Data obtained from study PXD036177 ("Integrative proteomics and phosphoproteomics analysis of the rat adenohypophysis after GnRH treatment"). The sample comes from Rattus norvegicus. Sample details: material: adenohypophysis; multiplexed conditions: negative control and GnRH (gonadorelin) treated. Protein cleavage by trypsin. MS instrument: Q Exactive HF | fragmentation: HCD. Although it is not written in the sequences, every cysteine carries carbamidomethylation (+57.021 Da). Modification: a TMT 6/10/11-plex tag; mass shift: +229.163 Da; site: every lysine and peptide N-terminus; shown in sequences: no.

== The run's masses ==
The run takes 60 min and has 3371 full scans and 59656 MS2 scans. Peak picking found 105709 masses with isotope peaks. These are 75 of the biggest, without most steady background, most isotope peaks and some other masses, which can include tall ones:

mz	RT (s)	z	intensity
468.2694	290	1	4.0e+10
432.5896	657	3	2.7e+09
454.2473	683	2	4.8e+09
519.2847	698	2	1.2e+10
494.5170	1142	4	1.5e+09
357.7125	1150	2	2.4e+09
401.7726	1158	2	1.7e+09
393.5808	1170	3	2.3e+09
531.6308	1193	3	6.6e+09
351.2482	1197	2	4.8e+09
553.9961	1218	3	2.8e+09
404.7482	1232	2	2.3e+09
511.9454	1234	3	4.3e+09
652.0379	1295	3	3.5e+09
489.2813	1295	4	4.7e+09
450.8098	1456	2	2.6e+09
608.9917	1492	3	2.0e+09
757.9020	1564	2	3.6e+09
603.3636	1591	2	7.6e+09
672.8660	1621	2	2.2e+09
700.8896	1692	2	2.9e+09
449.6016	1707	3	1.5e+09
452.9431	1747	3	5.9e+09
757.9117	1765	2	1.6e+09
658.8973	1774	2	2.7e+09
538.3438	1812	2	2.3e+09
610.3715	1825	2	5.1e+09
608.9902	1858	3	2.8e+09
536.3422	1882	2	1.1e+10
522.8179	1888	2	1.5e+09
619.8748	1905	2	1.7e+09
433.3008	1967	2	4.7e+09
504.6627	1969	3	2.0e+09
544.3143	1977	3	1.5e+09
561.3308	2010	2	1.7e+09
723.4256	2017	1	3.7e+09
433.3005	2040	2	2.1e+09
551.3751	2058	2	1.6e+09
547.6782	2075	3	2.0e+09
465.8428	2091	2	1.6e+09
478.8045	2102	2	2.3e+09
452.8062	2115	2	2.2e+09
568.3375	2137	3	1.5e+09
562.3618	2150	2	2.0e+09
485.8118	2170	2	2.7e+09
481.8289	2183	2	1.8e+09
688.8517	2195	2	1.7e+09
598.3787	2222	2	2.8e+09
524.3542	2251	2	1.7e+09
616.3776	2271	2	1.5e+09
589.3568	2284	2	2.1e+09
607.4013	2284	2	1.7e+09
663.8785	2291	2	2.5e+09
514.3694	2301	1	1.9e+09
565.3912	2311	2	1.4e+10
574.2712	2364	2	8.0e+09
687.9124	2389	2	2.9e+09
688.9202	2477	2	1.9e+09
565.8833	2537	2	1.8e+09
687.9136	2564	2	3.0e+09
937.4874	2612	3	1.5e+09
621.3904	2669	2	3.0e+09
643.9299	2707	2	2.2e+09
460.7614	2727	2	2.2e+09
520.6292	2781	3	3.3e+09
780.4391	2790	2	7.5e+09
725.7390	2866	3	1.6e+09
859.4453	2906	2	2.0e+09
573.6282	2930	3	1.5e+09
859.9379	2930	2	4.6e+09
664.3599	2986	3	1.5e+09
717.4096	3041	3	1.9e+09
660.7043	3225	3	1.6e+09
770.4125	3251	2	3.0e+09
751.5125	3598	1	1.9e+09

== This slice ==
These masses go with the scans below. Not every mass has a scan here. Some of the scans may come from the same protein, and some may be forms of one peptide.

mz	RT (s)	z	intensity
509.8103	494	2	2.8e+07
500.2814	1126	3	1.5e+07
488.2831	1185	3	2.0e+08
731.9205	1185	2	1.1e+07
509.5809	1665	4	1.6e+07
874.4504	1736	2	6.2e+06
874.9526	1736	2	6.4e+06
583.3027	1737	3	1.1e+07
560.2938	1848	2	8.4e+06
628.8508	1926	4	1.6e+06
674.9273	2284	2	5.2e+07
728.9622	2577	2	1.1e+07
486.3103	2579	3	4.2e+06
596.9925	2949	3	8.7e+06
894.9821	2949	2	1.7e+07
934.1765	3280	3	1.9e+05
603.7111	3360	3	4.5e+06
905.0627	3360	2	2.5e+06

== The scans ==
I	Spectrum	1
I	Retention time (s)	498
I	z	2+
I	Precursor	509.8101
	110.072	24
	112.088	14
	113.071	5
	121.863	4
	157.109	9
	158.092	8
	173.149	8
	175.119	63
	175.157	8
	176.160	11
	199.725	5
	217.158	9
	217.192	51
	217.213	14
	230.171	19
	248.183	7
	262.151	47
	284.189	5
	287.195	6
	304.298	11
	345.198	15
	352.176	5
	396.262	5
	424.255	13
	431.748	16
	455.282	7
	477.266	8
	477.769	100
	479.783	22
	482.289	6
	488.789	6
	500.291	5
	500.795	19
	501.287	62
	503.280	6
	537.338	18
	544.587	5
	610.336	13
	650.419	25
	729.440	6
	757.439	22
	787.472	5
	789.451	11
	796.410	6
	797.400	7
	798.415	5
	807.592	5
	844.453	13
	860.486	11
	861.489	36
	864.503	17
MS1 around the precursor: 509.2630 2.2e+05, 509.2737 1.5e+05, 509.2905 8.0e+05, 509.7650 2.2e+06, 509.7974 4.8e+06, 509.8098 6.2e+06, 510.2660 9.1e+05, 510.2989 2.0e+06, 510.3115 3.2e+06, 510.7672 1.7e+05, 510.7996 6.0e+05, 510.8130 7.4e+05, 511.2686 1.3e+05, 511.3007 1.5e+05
Proposed peptide: GHLLHGR
ID confidence: 0.95
From: Acid ceramidase (Asah1, Q6P7S1)
Assignments: imm(H) = 110.072; imm(R-NH3) = 112.088; y1-H2O = 157.109; y1-NH3 = 158.092; y1 = 175.119; whole tag = 230.171; b1 = 287.195; y3-NH3 = 352.176; a2 = 396.262; b2 = 424.255; y4 = 482.289; precursor-H2O^2 = 500.795; precursor-NH3^2 = 501.287; b3 = 537.338; b4 = 650.419; b5 = 787.472

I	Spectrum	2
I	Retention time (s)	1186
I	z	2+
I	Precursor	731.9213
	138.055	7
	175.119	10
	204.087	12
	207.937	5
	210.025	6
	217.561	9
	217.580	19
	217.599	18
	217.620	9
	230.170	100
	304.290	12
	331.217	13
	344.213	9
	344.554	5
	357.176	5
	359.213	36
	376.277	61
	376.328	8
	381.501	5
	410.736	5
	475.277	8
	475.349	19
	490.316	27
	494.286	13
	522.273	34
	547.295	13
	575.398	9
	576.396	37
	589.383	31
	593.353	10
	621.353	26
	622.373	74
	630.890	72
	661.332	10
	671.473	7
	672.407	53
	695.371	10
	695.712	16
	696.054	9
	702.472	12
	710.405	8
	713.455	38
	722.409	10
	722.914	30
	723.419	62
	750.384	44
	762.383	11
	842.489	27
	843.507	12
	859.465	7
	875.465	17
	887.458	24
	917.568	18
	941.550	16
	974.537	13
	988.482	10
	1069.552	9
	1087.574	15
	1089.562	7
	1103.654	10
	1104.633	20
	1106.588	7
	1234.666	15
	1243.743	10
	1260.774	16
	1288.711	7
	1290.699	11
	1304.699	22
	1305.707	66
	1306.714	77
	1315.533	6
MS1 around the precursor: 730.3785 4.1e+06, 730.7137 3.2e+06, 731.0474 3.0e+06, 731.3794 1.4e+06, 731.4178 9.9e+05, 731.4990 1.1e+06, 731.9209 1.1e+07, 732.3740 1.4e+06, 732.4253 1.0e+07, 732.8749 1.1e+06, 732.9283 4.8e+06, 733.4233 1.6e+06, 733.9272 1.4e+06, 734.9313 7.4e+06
Proposed peptide: EYVEHTVK
ID confidence: 0.99
From: DnaJ homolog subfamily C member 8 (Dnajc8, Q642C0)
Assignments: whole tag = 230.170; a1 = 331.217; b1 = 359.213; y1 = 376.277; y2 = 475.349; a2 = 494.286; b2 = 522.273; y3 = 576.396; a3 = 593.353; b3 = 621.353; y4 = 713.455; precursor-H2O^2 = 722.914; precursor-NH3^2 = 723.419; b4 = 750.384; y5 = 842.489; b5 = 887.458; y6 = 941.550; b6 = 988.482; b7-H2O = 1069.552; b7 = 1087.574; y7 = 1104.633

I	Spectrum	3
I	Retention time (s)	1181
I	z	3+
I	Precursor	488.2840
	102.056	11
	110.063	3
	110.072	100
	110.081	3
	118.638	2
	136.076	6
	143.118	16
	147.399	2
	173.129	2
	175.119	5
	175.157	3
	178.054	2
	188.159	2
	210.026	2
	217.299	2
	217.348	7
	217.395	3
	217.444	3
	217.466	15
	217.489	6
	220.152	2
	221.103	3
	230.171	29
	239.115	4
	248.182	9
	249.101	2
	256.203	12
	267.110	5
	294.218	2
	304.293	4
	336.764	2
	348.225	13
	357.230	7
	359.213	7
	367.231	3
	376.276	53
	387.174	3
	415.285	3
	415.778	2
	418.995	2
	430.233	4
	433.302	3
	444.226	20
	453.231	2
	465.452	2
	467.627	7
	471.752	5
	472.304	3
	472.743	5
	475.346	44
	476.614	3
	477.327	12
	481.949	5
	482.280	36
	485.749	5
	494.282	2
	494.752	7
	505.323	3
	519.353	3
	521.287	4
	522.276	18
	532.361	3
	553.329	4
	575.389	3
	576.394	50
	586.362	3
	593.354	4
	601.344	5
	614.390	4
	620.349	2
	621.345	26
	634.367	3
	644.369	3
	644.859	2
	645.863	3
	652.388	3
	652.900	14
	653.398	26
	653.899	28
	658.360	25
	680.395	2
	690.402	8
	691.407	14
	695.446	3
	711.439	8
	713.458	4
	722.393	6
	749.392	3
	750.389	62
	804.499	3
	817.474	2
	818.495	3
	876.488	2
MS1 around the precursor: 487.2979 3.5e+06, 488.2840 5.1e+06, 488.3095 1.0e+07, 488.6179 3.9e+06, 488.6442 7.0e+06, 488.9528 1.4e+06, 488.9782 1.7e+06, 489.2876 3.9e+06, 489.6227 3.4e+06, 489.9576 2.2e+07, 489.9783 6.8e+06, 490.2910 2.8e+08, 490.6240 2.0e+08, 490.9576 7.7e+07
The same neutral mass as scan 2, in a different charge state and at about the same time. Shared peaks include that scan's b1, b2, b3, b4, y1, y2, y3 and y4.
Proposed peptide: EYVEHTVK
ID confidence: 0.99
From: DnaJ homolog subfamily C member 8 (Dnajc8, Q642C0)
Assignments: imm(E) = 102.056; imm(H) = 110.072; imm(Y) = 136.076; internal HT-H2O = 221.103; whole tag = 230.171; internal HT = 239.115; internal EH-H2O = 249.101; internal EH = 267.110; y4-H2O^2 = 348.225; y4^2 = 357.230; b1 = 359.213; y1 = 376.276; b5^2 = 444.226; y2 = 475.346; precursor-H2O^3 = 482.280; b6-H2O^2 = 485.749; a2 = 494.282; b6^2 = 494.752; b2 = 522.276; y3 = 576.394; a3 = 593.354; b3 = 621.345; y4-H2O = 695.446; y4 = 713.458; a4 = 722.393; b4 = 750.389

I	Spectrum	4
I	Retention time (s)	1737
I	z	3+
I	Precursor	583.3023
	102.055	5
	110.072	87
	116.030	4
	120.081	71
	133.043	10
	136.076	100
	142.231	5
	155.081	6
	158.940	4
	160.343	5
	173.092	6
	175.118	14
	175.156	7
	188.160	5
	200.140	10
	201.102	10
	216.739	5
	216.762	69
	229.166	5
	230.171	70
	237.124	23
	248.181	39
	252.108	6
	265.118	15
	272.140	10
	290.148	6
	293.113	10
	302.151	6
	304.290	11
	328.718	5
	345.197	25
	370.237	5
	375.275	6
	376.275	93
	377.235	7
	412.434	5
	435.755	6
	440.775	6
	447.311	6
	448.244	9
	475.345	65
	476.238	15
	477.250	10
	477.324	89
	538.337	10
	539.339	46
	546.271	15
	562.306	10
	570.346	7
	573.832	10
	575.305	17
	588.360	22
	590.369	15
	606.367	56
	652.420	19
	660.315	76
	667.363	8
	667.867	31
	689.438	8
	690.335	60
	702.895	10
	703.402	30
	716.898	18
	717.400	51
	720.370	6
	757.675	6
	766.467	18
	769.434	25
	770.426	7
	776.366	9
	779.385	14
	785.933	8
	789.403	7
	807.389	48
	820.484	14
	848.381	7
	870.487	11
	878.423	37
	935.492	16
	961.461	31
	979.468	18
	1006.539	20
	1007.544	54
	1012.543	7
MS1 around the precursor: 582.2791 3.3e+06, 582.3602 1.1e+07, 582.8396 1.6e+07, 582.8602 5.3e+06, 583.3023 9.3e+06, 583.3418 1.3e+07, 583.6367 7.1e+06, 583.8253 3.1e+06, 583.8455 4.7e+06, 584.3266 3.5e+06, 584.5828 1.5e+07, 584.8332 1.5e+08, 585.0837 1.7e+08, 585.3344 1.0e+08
Proposed peptide: NSDGGFATYETK
ID confidence: 0.99
From: Lanosterol synthase (Lss, P48450)
Assignments: imm(E) = 102.055; imm(F) = 120.081; imm(Y) = 136.076; whole tag = 230.171; y1 = 376.275; y2 = 477.324; b3 = 546.271; y3-H2O = 588.360; y3 = 606.367; b5 = 660.315; y4 = 769.434; a6 = 779.385; b6 = 807.389; y5 = 870.487; b7 = 878.423; b8-H2O = 961.461; b8 = 979.468

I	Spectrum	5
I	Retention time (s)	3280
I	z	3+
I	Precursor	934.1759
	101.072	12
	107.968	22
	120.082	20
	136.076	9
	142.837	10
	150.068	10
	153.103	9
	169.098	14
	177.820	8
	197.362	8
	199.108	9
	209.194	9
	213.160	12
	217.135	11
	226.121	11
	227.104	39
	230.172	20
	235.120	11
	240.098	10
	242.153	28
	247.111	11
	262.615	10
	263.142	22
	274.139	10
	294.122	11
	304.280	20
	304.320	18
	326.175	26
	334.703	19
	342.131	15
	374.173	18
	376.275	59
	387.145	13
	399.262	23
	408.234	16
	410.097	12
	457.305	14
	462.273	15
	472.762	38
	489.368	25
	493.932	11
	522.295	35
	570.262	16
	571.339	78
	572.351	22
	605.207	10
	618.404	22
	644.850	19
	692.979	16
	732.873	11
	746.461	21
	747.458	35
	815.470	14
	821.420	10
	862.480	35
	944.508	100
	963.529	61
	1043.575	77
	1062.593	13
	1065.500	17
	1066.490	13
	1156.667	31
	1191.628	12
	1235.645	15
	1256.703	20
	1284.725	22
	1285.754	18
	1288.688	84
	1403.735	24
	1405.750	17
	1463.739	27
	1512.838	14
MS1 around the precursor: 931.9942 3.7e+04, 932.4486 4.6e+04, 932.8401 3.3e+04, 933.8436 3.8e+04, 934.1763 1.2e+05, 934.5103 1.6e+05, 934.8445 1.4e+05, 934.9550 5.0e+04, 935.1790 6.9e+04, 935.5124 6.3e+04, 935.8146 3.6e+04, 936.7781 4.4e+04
Proposed peptide: NLNPFEVLQIDPEVTDEEIK
ID confidence: 0.99
From: DnaJ homolog subfamily C member 8 (Dnajc8, Q642C0)
Assignments: imm(Q) = 101.072; imm(F) = 120.082; internal PE-CO = 199.108; internal VL = 213.160; internal PE = 227.104; whole tag = 230.172; internal LQ = 242.153; internal IDP = 326.175; internal DPE = 342.131; internal PFE = 374.173; y1 = 376.275; b2 = 457.305; y2 = 489.368; b3 = 571.339; y3 = 618.404; y9^2 = 644.850; y4 = 747.458; b5 = 815.470; y5 = 862.480; b6 = 944.508; y6 = 963.529; b7 = 1043.575; y7 = 1062.593; b8 = 1156.667; y8 = 1191.628; b9 = 1284.725; y9 = 1288.688; y10 = 1403.735; b11 = 1512.838

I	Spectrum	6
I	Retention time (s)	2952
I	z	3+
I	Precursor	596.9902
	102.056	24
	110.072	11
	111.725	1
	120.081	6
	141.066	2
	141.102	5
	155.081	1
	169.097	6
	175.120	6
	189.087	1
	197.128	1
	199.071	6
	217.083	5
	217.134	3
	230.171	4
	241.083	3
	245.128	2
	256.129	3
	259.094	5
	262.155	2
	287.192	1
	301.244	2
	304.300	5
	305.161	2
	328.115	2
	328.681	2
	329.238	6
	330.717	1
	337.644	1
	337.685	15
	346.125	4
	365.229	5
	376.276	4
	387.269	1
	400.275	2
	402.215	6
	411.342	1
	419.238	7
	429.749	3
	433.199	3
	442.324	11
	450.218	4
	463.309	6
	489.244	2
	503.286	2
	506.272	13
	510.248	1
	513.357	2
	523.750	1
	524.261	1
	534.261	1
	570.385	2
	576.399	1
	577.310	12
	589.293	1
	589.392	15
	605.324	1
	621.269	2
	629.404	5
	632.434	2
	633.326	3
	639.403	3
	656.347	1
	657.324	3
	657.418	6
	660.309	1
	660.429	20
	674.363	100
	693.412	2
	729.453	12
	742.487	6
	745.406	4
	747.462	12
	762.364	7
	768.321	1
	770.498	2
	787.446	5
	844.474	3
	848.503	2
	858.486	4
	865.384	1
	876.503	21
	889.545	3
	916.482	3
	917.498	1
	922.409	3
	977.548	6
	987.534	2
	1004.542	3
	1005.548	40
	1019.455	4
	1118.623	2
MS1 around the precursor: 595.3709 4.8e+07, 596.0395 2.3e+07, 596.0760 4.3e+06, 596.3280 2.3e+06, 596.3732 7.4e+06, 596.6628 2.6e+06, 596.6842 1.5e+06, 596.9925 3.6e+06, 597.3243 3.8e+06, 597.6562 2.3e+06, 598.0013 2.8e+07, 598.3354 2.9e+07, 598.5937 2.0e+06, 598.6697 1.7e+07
Proposed peptide: GLIGSIPGPFGEEMR
ID confidence: 0.90
From: Acid ceramidase (Asah1, Q6P7S1)
Assignments: imm(E) = 102.056; imm(F) = 120.081; y1 = 175.120; whole tag = 230.171; b1 = 287.192; b2 = 400.275; y7^2 = 433.199; b3 = 513.357; b4 = 570.385; y5 = 621.269; b5-H2O = 639.403; b5 = 657.418; y6 = 768.321; b6 = 770.498; y7 = 865.384; y8 = 922.409; y9 = 1019.455

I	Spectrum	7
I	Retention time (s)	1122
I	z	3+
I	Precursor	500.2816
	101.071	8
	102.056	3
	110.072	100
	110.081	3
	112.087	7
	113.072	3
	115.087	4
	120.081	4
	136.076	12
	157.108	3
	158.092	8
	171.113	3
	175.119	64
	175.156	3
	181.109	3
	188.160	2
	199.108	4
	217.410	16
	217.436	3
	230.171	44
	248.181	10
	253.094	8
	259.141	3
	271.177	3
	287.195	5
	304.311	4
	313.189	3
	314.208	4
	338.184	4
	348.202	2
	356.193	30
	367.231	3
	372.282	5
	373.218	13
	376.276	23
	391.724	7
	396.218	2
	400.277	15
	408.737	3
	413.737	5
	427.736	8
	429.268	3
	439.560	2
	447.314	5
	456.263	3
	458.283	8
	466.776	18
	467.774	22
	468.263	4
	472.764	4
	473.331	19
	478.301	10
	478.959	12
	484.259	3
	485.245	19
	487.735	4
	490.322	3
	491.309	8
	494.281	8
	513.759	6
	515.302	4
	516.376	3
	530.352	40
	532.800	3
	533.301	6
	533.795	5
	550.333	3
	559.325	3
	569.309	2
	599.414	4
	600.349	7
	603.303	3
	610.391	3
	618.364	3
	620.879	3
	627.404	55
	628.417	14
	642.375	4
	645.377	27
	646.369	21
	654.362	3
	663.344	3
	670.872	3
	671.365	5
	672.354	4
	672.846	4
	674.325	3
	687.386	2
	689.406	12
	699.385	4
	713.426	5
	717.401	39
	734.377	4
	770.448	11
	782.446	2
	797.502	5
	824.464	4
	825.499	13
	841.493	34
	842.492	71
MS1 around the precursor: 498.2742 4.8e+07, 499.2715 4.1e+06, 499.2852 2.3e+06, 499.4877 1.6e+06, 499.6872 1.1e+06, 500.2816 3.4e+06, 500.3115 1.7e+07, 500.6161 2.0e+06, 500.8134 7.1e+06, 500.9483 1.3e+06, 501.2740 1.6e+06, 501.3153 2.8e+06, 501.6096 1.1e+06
Proposed peptide: LDTSAHDGPK
ID confidence: 0.99
From: WD repeat domain 47 (Wdr47, G3V9M3)
Assignments: imm(H) = 110.072; whole tag = 230.171; y1 = 376.276; y5^2 = 391.724; b6^2 = 427.736; b2 = 458.283; y2 = 473.331; b7^2 = 485.245; precursor-H2O^3 = 494.281; b8^2 = 513.759; y3 = 530.352; b3 = 559.325; a4 = 618.364; y4 = 645.377; b4 = 646.369; a5 = 689.406; b5-H2O = 699.385; b5 = 717.401; y5 = 782.446

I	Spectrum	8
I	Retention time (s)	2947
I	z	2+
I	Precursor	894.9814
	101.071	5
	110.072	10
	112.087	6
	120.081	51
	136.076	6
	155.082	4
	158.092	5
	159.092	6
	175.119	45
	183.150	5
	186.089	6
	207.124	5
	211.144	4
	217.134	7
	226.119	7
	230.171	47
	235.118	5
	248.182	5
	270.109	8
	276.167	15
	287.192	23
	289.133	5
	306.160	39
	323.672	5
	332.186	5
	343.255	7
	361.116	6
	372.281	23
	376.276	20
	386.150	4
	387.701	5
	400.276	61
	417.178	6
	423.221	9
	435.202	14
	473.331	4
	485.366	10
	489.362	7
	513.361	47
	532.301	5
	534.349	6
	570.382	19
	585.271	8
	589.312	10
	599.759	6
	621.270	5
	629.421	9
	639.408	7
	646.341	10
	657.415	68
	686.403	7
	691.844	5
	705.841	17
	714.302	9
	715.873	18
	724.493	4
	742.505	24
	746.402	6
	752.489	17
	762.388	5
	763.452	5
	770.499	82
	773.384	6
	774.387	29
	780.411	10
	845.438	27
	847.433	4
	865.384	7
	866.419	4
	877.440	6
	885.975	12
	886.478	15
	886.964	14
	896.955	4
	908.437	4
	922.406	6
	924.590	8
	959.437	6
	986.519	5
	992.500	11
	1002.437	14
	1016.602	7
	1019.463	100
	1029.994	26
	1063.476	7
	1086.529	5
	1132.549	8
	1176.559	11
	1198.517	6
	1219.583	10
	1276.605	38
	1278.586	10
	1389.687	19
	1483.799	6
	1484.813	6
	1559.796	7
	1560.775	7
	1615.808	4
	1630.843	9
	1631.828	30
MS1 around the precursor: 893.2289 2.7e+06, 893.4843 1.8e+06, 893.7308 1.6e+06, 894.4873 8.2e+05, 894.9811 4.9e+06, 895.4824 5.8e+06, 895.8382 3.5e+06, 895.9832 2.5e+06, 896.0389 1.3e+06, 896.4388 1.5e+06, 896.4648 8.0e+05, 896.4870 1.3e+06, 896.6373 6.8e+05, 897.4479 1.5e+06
Same neutral mass as scan 6, at another charge and at about the same time. Recurring here: that scan's b4, b5, b6, y1, y5, y7, y8 and y9.
Proposed peptide: GLIGSIPGPFGEEMR
ID confidence: 0.99
From: Acid ceramidase (Asah1, Q6P7S1)
Assignments: imm(R-NH3) = 112.087; imm(F) = 120.081; internal PG = 155.082; y1-NH3 = 158.092; y1 = 175.119; internal IP-CO = 183.150; internal IP = 211.144; whole tag = 230.171; b1 = 287.192; y2-NH3 = 289.133; y2 = 306.160; a2 = 372.281; b2 = 400.276; y3 = 435.202; a3 = 485.366; b3 = 513.361; b4 = 570.382; internal PGPFGE = 585.271; y5 = 621.270; a5 = 629.421; b5-H2O = 639.408; b5 = 657.415; a6 = 742.505; b6-H2O = 752.489; b6 = 770.499; y7 = 865.384; precursor-H2O^2 = 885.975; precursor-H2O^2 13C = 886.478; y8 = 922.406; y9-NH3 = 1002.437; y9 = 1019.463; y10 = 1132.549; y11 = 1219.583; y12 = 1276.605; y13 = 1389.687; b13 = 1483.799; b13 13C = 1484.813

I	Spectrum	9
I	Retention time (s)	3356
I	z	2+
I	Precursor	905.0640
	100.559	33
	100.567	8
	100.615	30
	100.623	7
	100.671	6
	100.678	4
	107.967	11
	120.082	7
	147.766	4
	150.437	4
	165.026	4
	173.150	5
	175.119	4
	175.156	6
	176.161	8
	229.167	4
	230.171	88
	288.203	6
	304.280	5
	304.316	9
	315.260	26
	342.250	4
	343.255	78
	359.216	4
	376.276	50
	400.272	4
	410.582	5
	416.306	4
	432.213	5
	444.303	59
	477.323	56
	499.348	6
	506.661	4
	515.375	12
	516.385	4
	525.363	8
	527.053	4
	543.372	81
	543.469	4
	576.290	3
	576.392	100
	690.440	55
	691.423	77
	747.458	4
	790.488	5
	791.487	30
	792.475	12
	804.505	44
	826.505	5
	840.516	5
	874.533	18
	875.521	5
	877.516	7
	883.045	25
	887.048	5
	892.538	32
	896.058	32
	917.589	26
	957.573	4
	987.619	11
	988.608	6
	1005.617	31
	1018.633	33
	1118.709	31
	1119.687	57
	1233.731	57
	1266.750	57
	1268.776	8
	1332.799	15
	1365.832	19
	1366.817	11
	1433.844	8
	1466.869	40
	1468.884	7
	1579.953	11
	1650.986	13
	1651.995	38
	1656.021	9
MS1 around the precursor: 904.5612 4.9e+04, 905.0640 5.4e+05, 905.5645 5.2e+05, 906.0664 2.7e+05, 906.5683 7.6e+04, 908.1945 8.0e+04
Proposed peptide: LTVFTTLIDVTK
ID confidence: 0.99
From: Acid ceramidase (Asah1, Q6P7S1)
Assignments: imm(F) = 120.082; whole tag = 230.171; a1 = 315.260; b1 = 343.255; y1 = 376.276; a2 = 416.306; b2 = 444.303; y2 = 477.323; a3 = 515.375; b3-H2O = 525.363; b3 = 543.372; y3 = 576.392; b4 = 690.440; y4 = 691.423; b5 = 791.487; y5 = 804.505; b6-H2O = 874.533; b6 = 892.538; precursor-H2O^2 = 896.058; y6 = 917.589; b7 = 1005.617; y7 = 1018.633; b8 = 1118.709; y8 = 1119.687; b9 = 1233.731; y9 = 1266.750; b10 = 1332.799; y10 = 1365.832; b11 = 1433.844; y11 = 1466.869

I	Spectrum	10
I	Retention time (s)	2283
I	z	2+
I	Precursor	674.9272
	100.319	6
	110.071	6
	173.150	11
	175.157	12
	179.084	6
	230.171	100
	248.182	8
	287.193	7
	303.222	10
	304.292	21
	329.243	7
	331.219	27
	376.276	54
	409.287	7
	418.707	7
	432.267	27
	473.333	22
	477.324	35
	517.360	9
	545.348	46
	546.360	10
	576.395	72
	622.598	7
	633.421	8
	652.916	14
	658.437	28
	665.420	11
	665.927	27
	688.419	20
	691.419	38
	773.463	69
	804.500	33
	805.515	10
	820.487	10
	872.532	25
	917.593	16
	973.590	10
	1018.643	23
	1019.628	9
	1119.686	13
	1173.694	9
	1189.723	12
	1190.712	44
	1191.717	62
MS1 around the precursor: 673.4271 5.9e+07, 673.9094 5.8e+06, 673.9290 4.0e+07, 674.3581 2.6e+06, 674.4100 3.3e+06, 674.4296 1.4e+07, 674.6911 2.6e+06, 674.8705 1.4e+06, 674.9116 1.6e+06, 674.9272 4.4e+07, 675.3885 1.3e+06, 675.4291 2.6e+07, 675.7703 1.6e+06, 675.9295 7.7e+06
Against scan 9, the neutral mass is about 460.27 Da lighter. Recurring here: scan 9's y1, y2, y3, y4, y5, y6 and y7. Moved by the same mass: that scan's b5 to 331.219 (b1 here), b6 to 432.267 (b2 here), b7 to 545.348 (b3 here), b8 to 658.437 (b4 here), b9 to 773.463 (b5 here).
Proposed peptide: TTLIDVTK
ID confidence: 0.99
From: Acid ceramidase (Asah1, Q6P7S1)
Assignments: whole tag = 230.171; a1 = 303.222; b1 = 331.219; y1 = 376.276; b2 = 432.267; y2 = 477.324; a3 = 517.360; b3 = 545.348; y3 = 576.395; b4 = 658.437; precursor-H2O^2 = 665.927; y4 = 691.419; b5 = 773.463; y5 = 804.500; b6 = 872.532; y6 = 917.593; b7 = 973.590; y7 = 1018.643

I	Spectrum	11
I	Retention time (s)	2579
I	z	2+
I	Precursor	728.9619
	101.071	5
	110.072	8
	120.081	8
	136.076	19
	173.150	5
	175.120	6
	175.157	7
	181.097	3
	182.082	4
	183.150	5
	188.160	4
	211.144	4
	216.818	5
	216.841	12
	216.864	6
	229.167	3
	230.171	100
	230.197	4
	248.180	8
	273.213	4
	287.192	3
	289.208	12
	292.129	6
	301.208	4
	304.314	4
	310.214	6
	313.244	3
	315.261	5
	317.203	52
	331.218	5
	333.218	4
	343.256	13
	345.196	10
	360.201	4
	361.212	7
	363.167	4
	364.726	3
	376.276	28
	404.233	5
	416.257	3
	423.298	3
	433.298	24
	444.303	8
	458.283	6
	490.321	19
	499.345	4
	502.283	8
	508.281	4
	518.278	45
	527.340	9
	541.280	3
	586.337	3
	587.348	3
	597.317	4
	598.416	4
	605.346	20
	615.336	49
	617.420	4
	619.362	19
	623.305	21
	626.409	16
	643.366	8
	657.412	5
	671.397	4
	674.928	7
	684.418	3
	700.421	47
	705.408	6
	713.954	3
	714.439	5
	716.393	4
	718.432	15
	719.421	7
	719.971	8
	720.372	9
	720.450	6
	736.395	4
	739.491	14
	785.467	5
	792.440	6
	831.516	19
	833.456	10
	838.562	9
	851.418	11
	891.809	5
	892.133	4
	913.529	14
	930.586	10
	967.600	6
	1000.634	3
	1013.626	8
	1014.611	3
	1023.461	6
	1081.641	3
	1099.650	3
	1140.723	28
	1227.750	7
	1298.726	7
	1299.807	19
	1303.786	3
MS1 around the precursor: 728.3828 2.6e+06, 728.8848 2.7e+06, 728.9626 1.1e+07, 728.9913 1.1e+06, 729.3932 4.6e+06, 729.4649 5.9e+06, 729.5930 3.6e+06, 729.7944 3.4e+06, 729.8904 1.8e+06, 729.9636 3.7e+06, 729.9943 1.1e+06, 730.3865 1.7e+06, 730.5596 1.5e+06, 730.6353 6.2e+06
Proposed peptide: SPIVLVENK
ID confidence: 0.99
From: Protein prenyltransferase alpha subunit repeat containing 1 (Ptar1, D3ZWG9)
Assignments: whole tag = 230.171; a1 = 289.208; internal PIV = 310.214; b1 = 317.203; y1 = 376.276; y5^2 = 416.257; internal PIVL = 423.298; y2 = 490.321; a3 = 499.345; b3 = 527.340; a4 = 598.416; y3 = 619.362; b4 = 626.409; y4-H2O = 700.421; y4 = 718.432; precursor-NH3^2 = 720.450; b5 = 739.491; y5 = 831.516; b6 = 838.562; y6 = 930.586; b7 = 967.600; b8 = 1081.641; y8 = 1140.723

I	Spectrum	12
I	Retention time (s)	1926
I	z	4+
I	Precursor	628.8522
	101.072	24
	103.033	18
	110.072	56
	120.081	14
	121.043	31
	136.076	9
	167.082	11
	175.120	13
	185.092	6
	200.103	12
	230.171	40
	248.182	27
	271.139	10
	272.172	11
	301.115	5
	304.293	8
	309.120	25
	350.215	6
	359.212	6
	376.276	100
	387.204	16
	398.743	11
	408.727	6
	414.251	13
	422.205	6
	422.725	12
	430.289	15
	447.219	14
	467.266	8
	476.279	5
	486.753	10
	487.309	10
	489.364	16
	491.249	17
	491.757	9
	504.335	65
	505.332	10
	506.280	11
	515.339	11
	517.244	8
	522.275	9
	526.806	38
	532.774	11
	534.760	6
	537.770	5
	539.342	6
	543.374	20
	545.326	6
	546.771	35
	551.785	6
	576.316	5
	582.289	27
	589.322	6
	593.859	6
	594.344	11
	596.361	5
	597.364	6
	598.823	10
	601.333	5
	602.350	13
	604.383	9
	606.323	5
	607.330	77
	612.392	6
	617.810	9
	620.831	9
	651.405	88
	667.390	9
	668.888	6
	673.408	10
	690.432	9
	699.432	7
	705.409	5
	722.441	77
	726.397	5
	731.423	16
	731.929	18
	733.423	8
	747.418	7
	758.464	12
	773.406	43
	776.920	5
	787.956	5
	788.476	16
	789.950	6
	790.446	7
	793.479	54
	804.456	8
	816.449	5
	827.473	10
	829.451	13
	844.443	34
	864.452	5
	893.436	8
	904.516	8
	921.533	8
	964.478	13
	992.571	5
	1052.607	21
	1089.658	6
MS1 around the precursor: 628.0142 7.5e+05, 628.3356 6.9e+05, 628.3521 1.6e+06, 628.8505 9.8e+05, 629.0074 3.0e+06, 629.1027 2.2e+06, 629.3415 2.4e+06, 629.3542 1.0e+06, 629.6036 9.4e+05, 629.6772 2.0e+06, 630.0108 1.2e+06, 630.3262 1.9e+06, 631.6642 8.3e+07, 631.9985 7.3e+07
Proposed peptide: SLISQTTTDNAVPQHNSLK
ID confidence: 0.99
From: Protein prenyltransferase alpha subunit repeat containing 1 (Ptar1, D3ZWG9)
Assignments: imm(Q) = 101.072; imm(H) = 110.072; whole tag = 230.171; internal DNA = 301.115; y1 = 376.276; y5^2 = 414.251; b2 = 430.289; y2 = 489.364; y7^2 = 526.806; b3 = 543.374; b4-H2O = 612.392; y10^2 = 668.888; y4-NH3 = 673.408; y4 = 690.432; y11^2 = 726.397; b5 = 758.464; y12^2 = 776.920; y7 = 1052.607

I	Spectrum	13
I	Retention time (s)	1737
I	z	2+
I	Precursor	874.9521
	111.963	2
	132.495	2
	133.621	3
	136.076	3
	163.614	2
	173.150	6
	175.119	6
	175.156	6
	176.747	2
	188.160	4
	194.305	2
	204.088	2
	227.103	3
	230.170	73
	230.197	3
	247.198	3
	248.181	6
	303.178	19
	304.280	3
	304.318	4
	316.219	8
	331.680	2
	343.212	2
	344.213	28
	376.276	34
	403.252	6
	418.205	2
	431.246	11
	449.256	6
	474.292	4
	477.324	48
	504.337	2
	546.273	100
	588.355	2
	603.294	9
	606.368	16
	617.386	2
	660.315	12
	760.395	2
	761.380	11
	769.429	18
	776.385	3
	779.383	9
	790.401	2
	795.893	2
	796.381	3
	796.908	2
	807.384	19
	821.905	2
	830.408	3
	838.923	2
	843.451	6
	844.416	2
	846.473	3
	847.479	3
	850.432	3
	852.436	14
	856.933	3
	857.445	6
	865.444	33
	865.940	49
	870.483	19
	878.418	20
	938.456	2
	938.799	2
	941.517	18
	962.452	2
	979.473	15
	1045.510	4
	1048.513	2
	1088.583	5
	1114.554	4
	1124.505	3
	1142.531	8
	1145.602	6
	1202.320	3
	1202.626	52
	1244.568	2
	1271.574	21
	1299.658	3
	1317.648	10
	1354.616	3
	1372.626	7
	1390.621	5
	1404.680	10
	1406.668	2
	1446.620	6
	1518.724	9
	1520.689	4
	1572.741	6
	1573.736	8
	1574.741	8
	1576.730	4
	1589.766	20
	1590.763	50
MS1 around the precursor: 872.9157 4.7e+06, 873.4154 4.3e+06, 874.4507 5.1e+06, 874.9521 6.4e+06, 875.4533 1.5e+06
Proposed peptide: NSDGGFATYETK as its M+1 isotope
ID confidence: 0.99
From: Lanosterol synthase (Lss, P48450)
Assignments: imm(Y) = 136.076; whole tag = 230.170; a1 = 316.219; b1 = 344.213; y1 = 376.276; a2 = 403.252; b2 = 431.246; y2 = 477.324; b3 = 546.273; y3-H2O = 588.355; b4 = 603.294; y3 = 606.368; b5 = 660.315; y4 = 769.429; b6 = 807.384; a7 = 850.432; precursor-H2O^2 = 865.444; precursor-NH3^2 = 865.940; y5 = 870.483; b7 = 878.418; y6 = 941.517; b8 = 979.473; y7 = 1088.583; b9 = 1142.531; y8 = 1145.602; y9 = 1202.626; b10 = 1271.574; y10 = 1317.648; b11-H2O = 1354.616; b11 = 1372.626; y11 = 1404.680

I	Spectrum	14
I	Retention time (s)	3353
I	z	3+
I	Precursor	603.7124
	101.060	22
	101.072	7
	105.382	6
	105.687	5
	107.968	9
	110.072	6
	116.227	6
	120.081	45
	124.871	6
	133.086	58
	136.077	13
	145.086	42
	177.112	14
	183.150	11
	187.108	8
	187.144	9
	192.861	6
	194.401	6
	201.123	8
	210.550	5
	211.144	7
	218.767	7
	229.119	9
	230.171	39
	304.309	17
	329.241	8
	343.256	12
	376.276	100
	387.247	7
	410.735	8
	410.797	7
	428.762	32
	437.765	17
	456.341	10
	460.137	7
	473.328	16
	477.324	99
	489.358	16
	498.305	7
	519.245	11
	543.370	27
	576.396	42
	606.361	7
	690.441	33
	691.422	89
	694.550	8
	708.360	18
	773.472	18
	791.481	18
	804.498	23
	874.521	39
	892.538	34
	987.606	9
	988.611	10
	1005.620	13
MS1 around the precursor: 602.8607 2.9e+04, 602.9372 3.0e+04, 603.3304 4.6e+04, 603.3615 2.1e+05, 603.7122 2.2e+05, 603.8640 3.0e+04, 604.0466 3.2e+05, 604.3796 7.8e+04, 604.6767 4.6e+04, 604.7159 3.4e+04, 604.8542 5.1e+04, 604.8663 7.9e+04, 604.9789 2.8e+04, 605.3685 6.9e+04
Same neutral mass as scan 9, at another charge and at about the same time. Recurring here: that scan's b5, b6, b7, y1, y2, y3, y4 and y5.
Proposed peptide: LTVFTTLIDVTK
ID confidence: 0.99
From: Acid ceramidase (Asah1, Q6P7S1)
Assignments: imm(F) = 120.081; internal TV = 201.123; internal ID = 229.119; whole tag = 230.171; b1 = 343.256; y1 = 376.276; y2 = 477.324; b3 = 543.370; y3 = 576.396; b4 = 690.441; y4 = 691.422; b5-H2O = 773.472; b5 = 791.481; y5 = 804.498; b6-H2O = 874.521; b6 = 892.538; b7-H2O = 987.606; b7-H2O 13C = 988.611; b7 = 1005.620

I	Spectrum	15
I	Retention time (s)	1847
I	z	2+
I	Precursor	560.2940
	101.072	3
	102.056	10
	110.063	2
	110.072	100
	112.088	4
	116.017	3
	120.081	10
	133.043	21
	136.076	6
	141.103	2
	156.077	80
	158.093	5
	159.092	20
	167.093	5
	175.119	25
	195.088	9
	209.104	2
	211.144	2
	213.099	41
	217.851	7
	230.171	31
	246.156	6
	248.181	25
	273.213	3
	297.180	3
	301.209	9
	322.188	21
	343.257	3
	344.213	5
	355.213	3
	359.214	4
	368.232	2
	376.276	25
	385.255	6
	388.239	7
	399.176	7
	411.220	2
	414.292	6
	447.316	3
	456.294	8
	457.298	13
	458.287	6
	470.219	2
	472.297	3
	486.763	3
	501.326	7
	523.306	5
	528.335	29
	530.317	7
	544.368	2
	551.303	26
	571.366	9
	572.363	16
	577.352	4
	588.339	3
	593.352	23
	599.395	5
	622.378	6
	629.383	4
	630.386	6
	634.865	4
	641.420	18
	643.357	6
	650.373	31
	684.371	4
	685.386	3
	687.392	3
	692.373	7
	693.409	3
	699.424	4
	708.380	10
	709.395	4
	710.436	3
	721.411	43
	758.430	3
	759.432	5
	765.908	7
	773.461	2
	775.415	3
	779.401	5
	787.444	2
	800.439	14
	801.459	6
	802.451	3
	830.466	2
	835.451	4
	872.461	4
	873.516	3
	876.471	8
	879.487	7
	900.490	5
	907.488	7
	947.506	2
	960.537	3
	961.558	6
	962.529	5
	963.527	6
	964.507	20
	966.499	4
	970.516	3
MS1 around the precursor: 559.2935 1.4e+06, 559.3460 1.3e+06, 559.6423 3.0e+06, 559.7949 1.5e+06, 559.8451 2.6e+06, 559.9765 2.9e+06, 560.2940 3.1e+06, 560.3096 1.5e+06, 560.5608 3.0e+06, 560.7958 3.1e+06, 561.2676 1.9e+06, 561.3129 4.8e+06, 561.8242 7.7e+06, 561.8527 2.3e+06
Proposed peptide: ASYVAWGH
ID confidence: 0.99
From: Omega-amidase NIT2 (Nit2, Q497B0)
Assignments: imm(H) = 110.072; imm(Y) = 136.076; y1 = 156.077; imm(W) = 159.092; y2-H2O = 195.088; y2 = 213.099; whole tag = 230.171; a1 = 273.213; b1 = 301.209; b2 = 388.239; y3 = 399.176; y4 = 470.219; a3 = 523.306; b3 = 551.303; a4 = 622.378; b4 = 650.373; b5 = 721.411; b6 = 907.488; b7 = 964.507

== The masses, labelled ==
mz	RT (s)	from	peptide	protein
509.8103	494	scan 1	GHLLHGR	Asah1
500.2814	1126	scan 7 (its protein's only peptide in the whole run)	LDTSAHDGPK	Wdr47 (rests on one peptide)
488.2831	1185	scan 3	EYVEHTVK	Dnajc8
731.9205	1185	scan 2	EYVEHTVK	Dnajc8
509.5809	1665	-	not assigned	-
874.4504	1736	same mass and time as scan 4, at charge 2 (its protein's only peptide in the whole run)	NSDGGFATYETK	Lss (rests on one peptide)
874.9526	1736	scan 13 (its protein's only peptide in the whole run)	NSDGGFATYETK as its M+1 isotope	Lss (rests on one peptide)
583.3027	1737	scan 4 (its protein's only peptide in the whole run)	NSDGGFATYETK	Lss (rests on one peptide)
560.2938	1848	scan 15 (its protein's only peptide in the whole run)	ASYVAWGH	Nit2 (rests on one peptide)
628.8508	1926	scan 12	SLISQTTTDNAVPQHNSLK	Ptar1
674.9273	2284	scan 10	TTLIDVTK	Asah1
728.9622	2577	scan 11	SPIVLVENK	Ptar1
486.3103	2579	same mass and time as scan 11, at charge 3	SPIVLVENK	Ptar1
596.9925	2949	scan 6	GLIGSIPGPFGEEMR	Asah1
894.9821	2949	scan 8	GLIGSIPGPFGEEMR	Asah1
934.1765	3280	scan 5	NLNPFEVLQIDPEVTDEEIK	Dnajc8
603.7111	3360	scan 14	LTVFTTLIDVTK	Asah1
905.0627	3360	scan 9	LTVFTTLIDVTK	Asah1

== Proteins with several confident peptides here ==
- Scans 1, 6, 8, 9, 10 and 14: 4 peptides of Acid ceramidase (Asah1, Q6P7S1). These scans cover residues 102-116, 152-158 and 366-377 of its 394 residues.
- Scans 2, 3 and 5: 2 peptides of DnaJ homolog subfamily C member 8 (Dnajc8, Q642C0). These scans cover residues 55-74 and 128-135 of its 253 residues.
- Scans 11 and 12: 2 peptides of Protein prenyltransferase alpha subunit repeat containing 1 (Ptar1, D3ZWG9). These scans cover residues 129-137 and 330-348 of its 509 residues.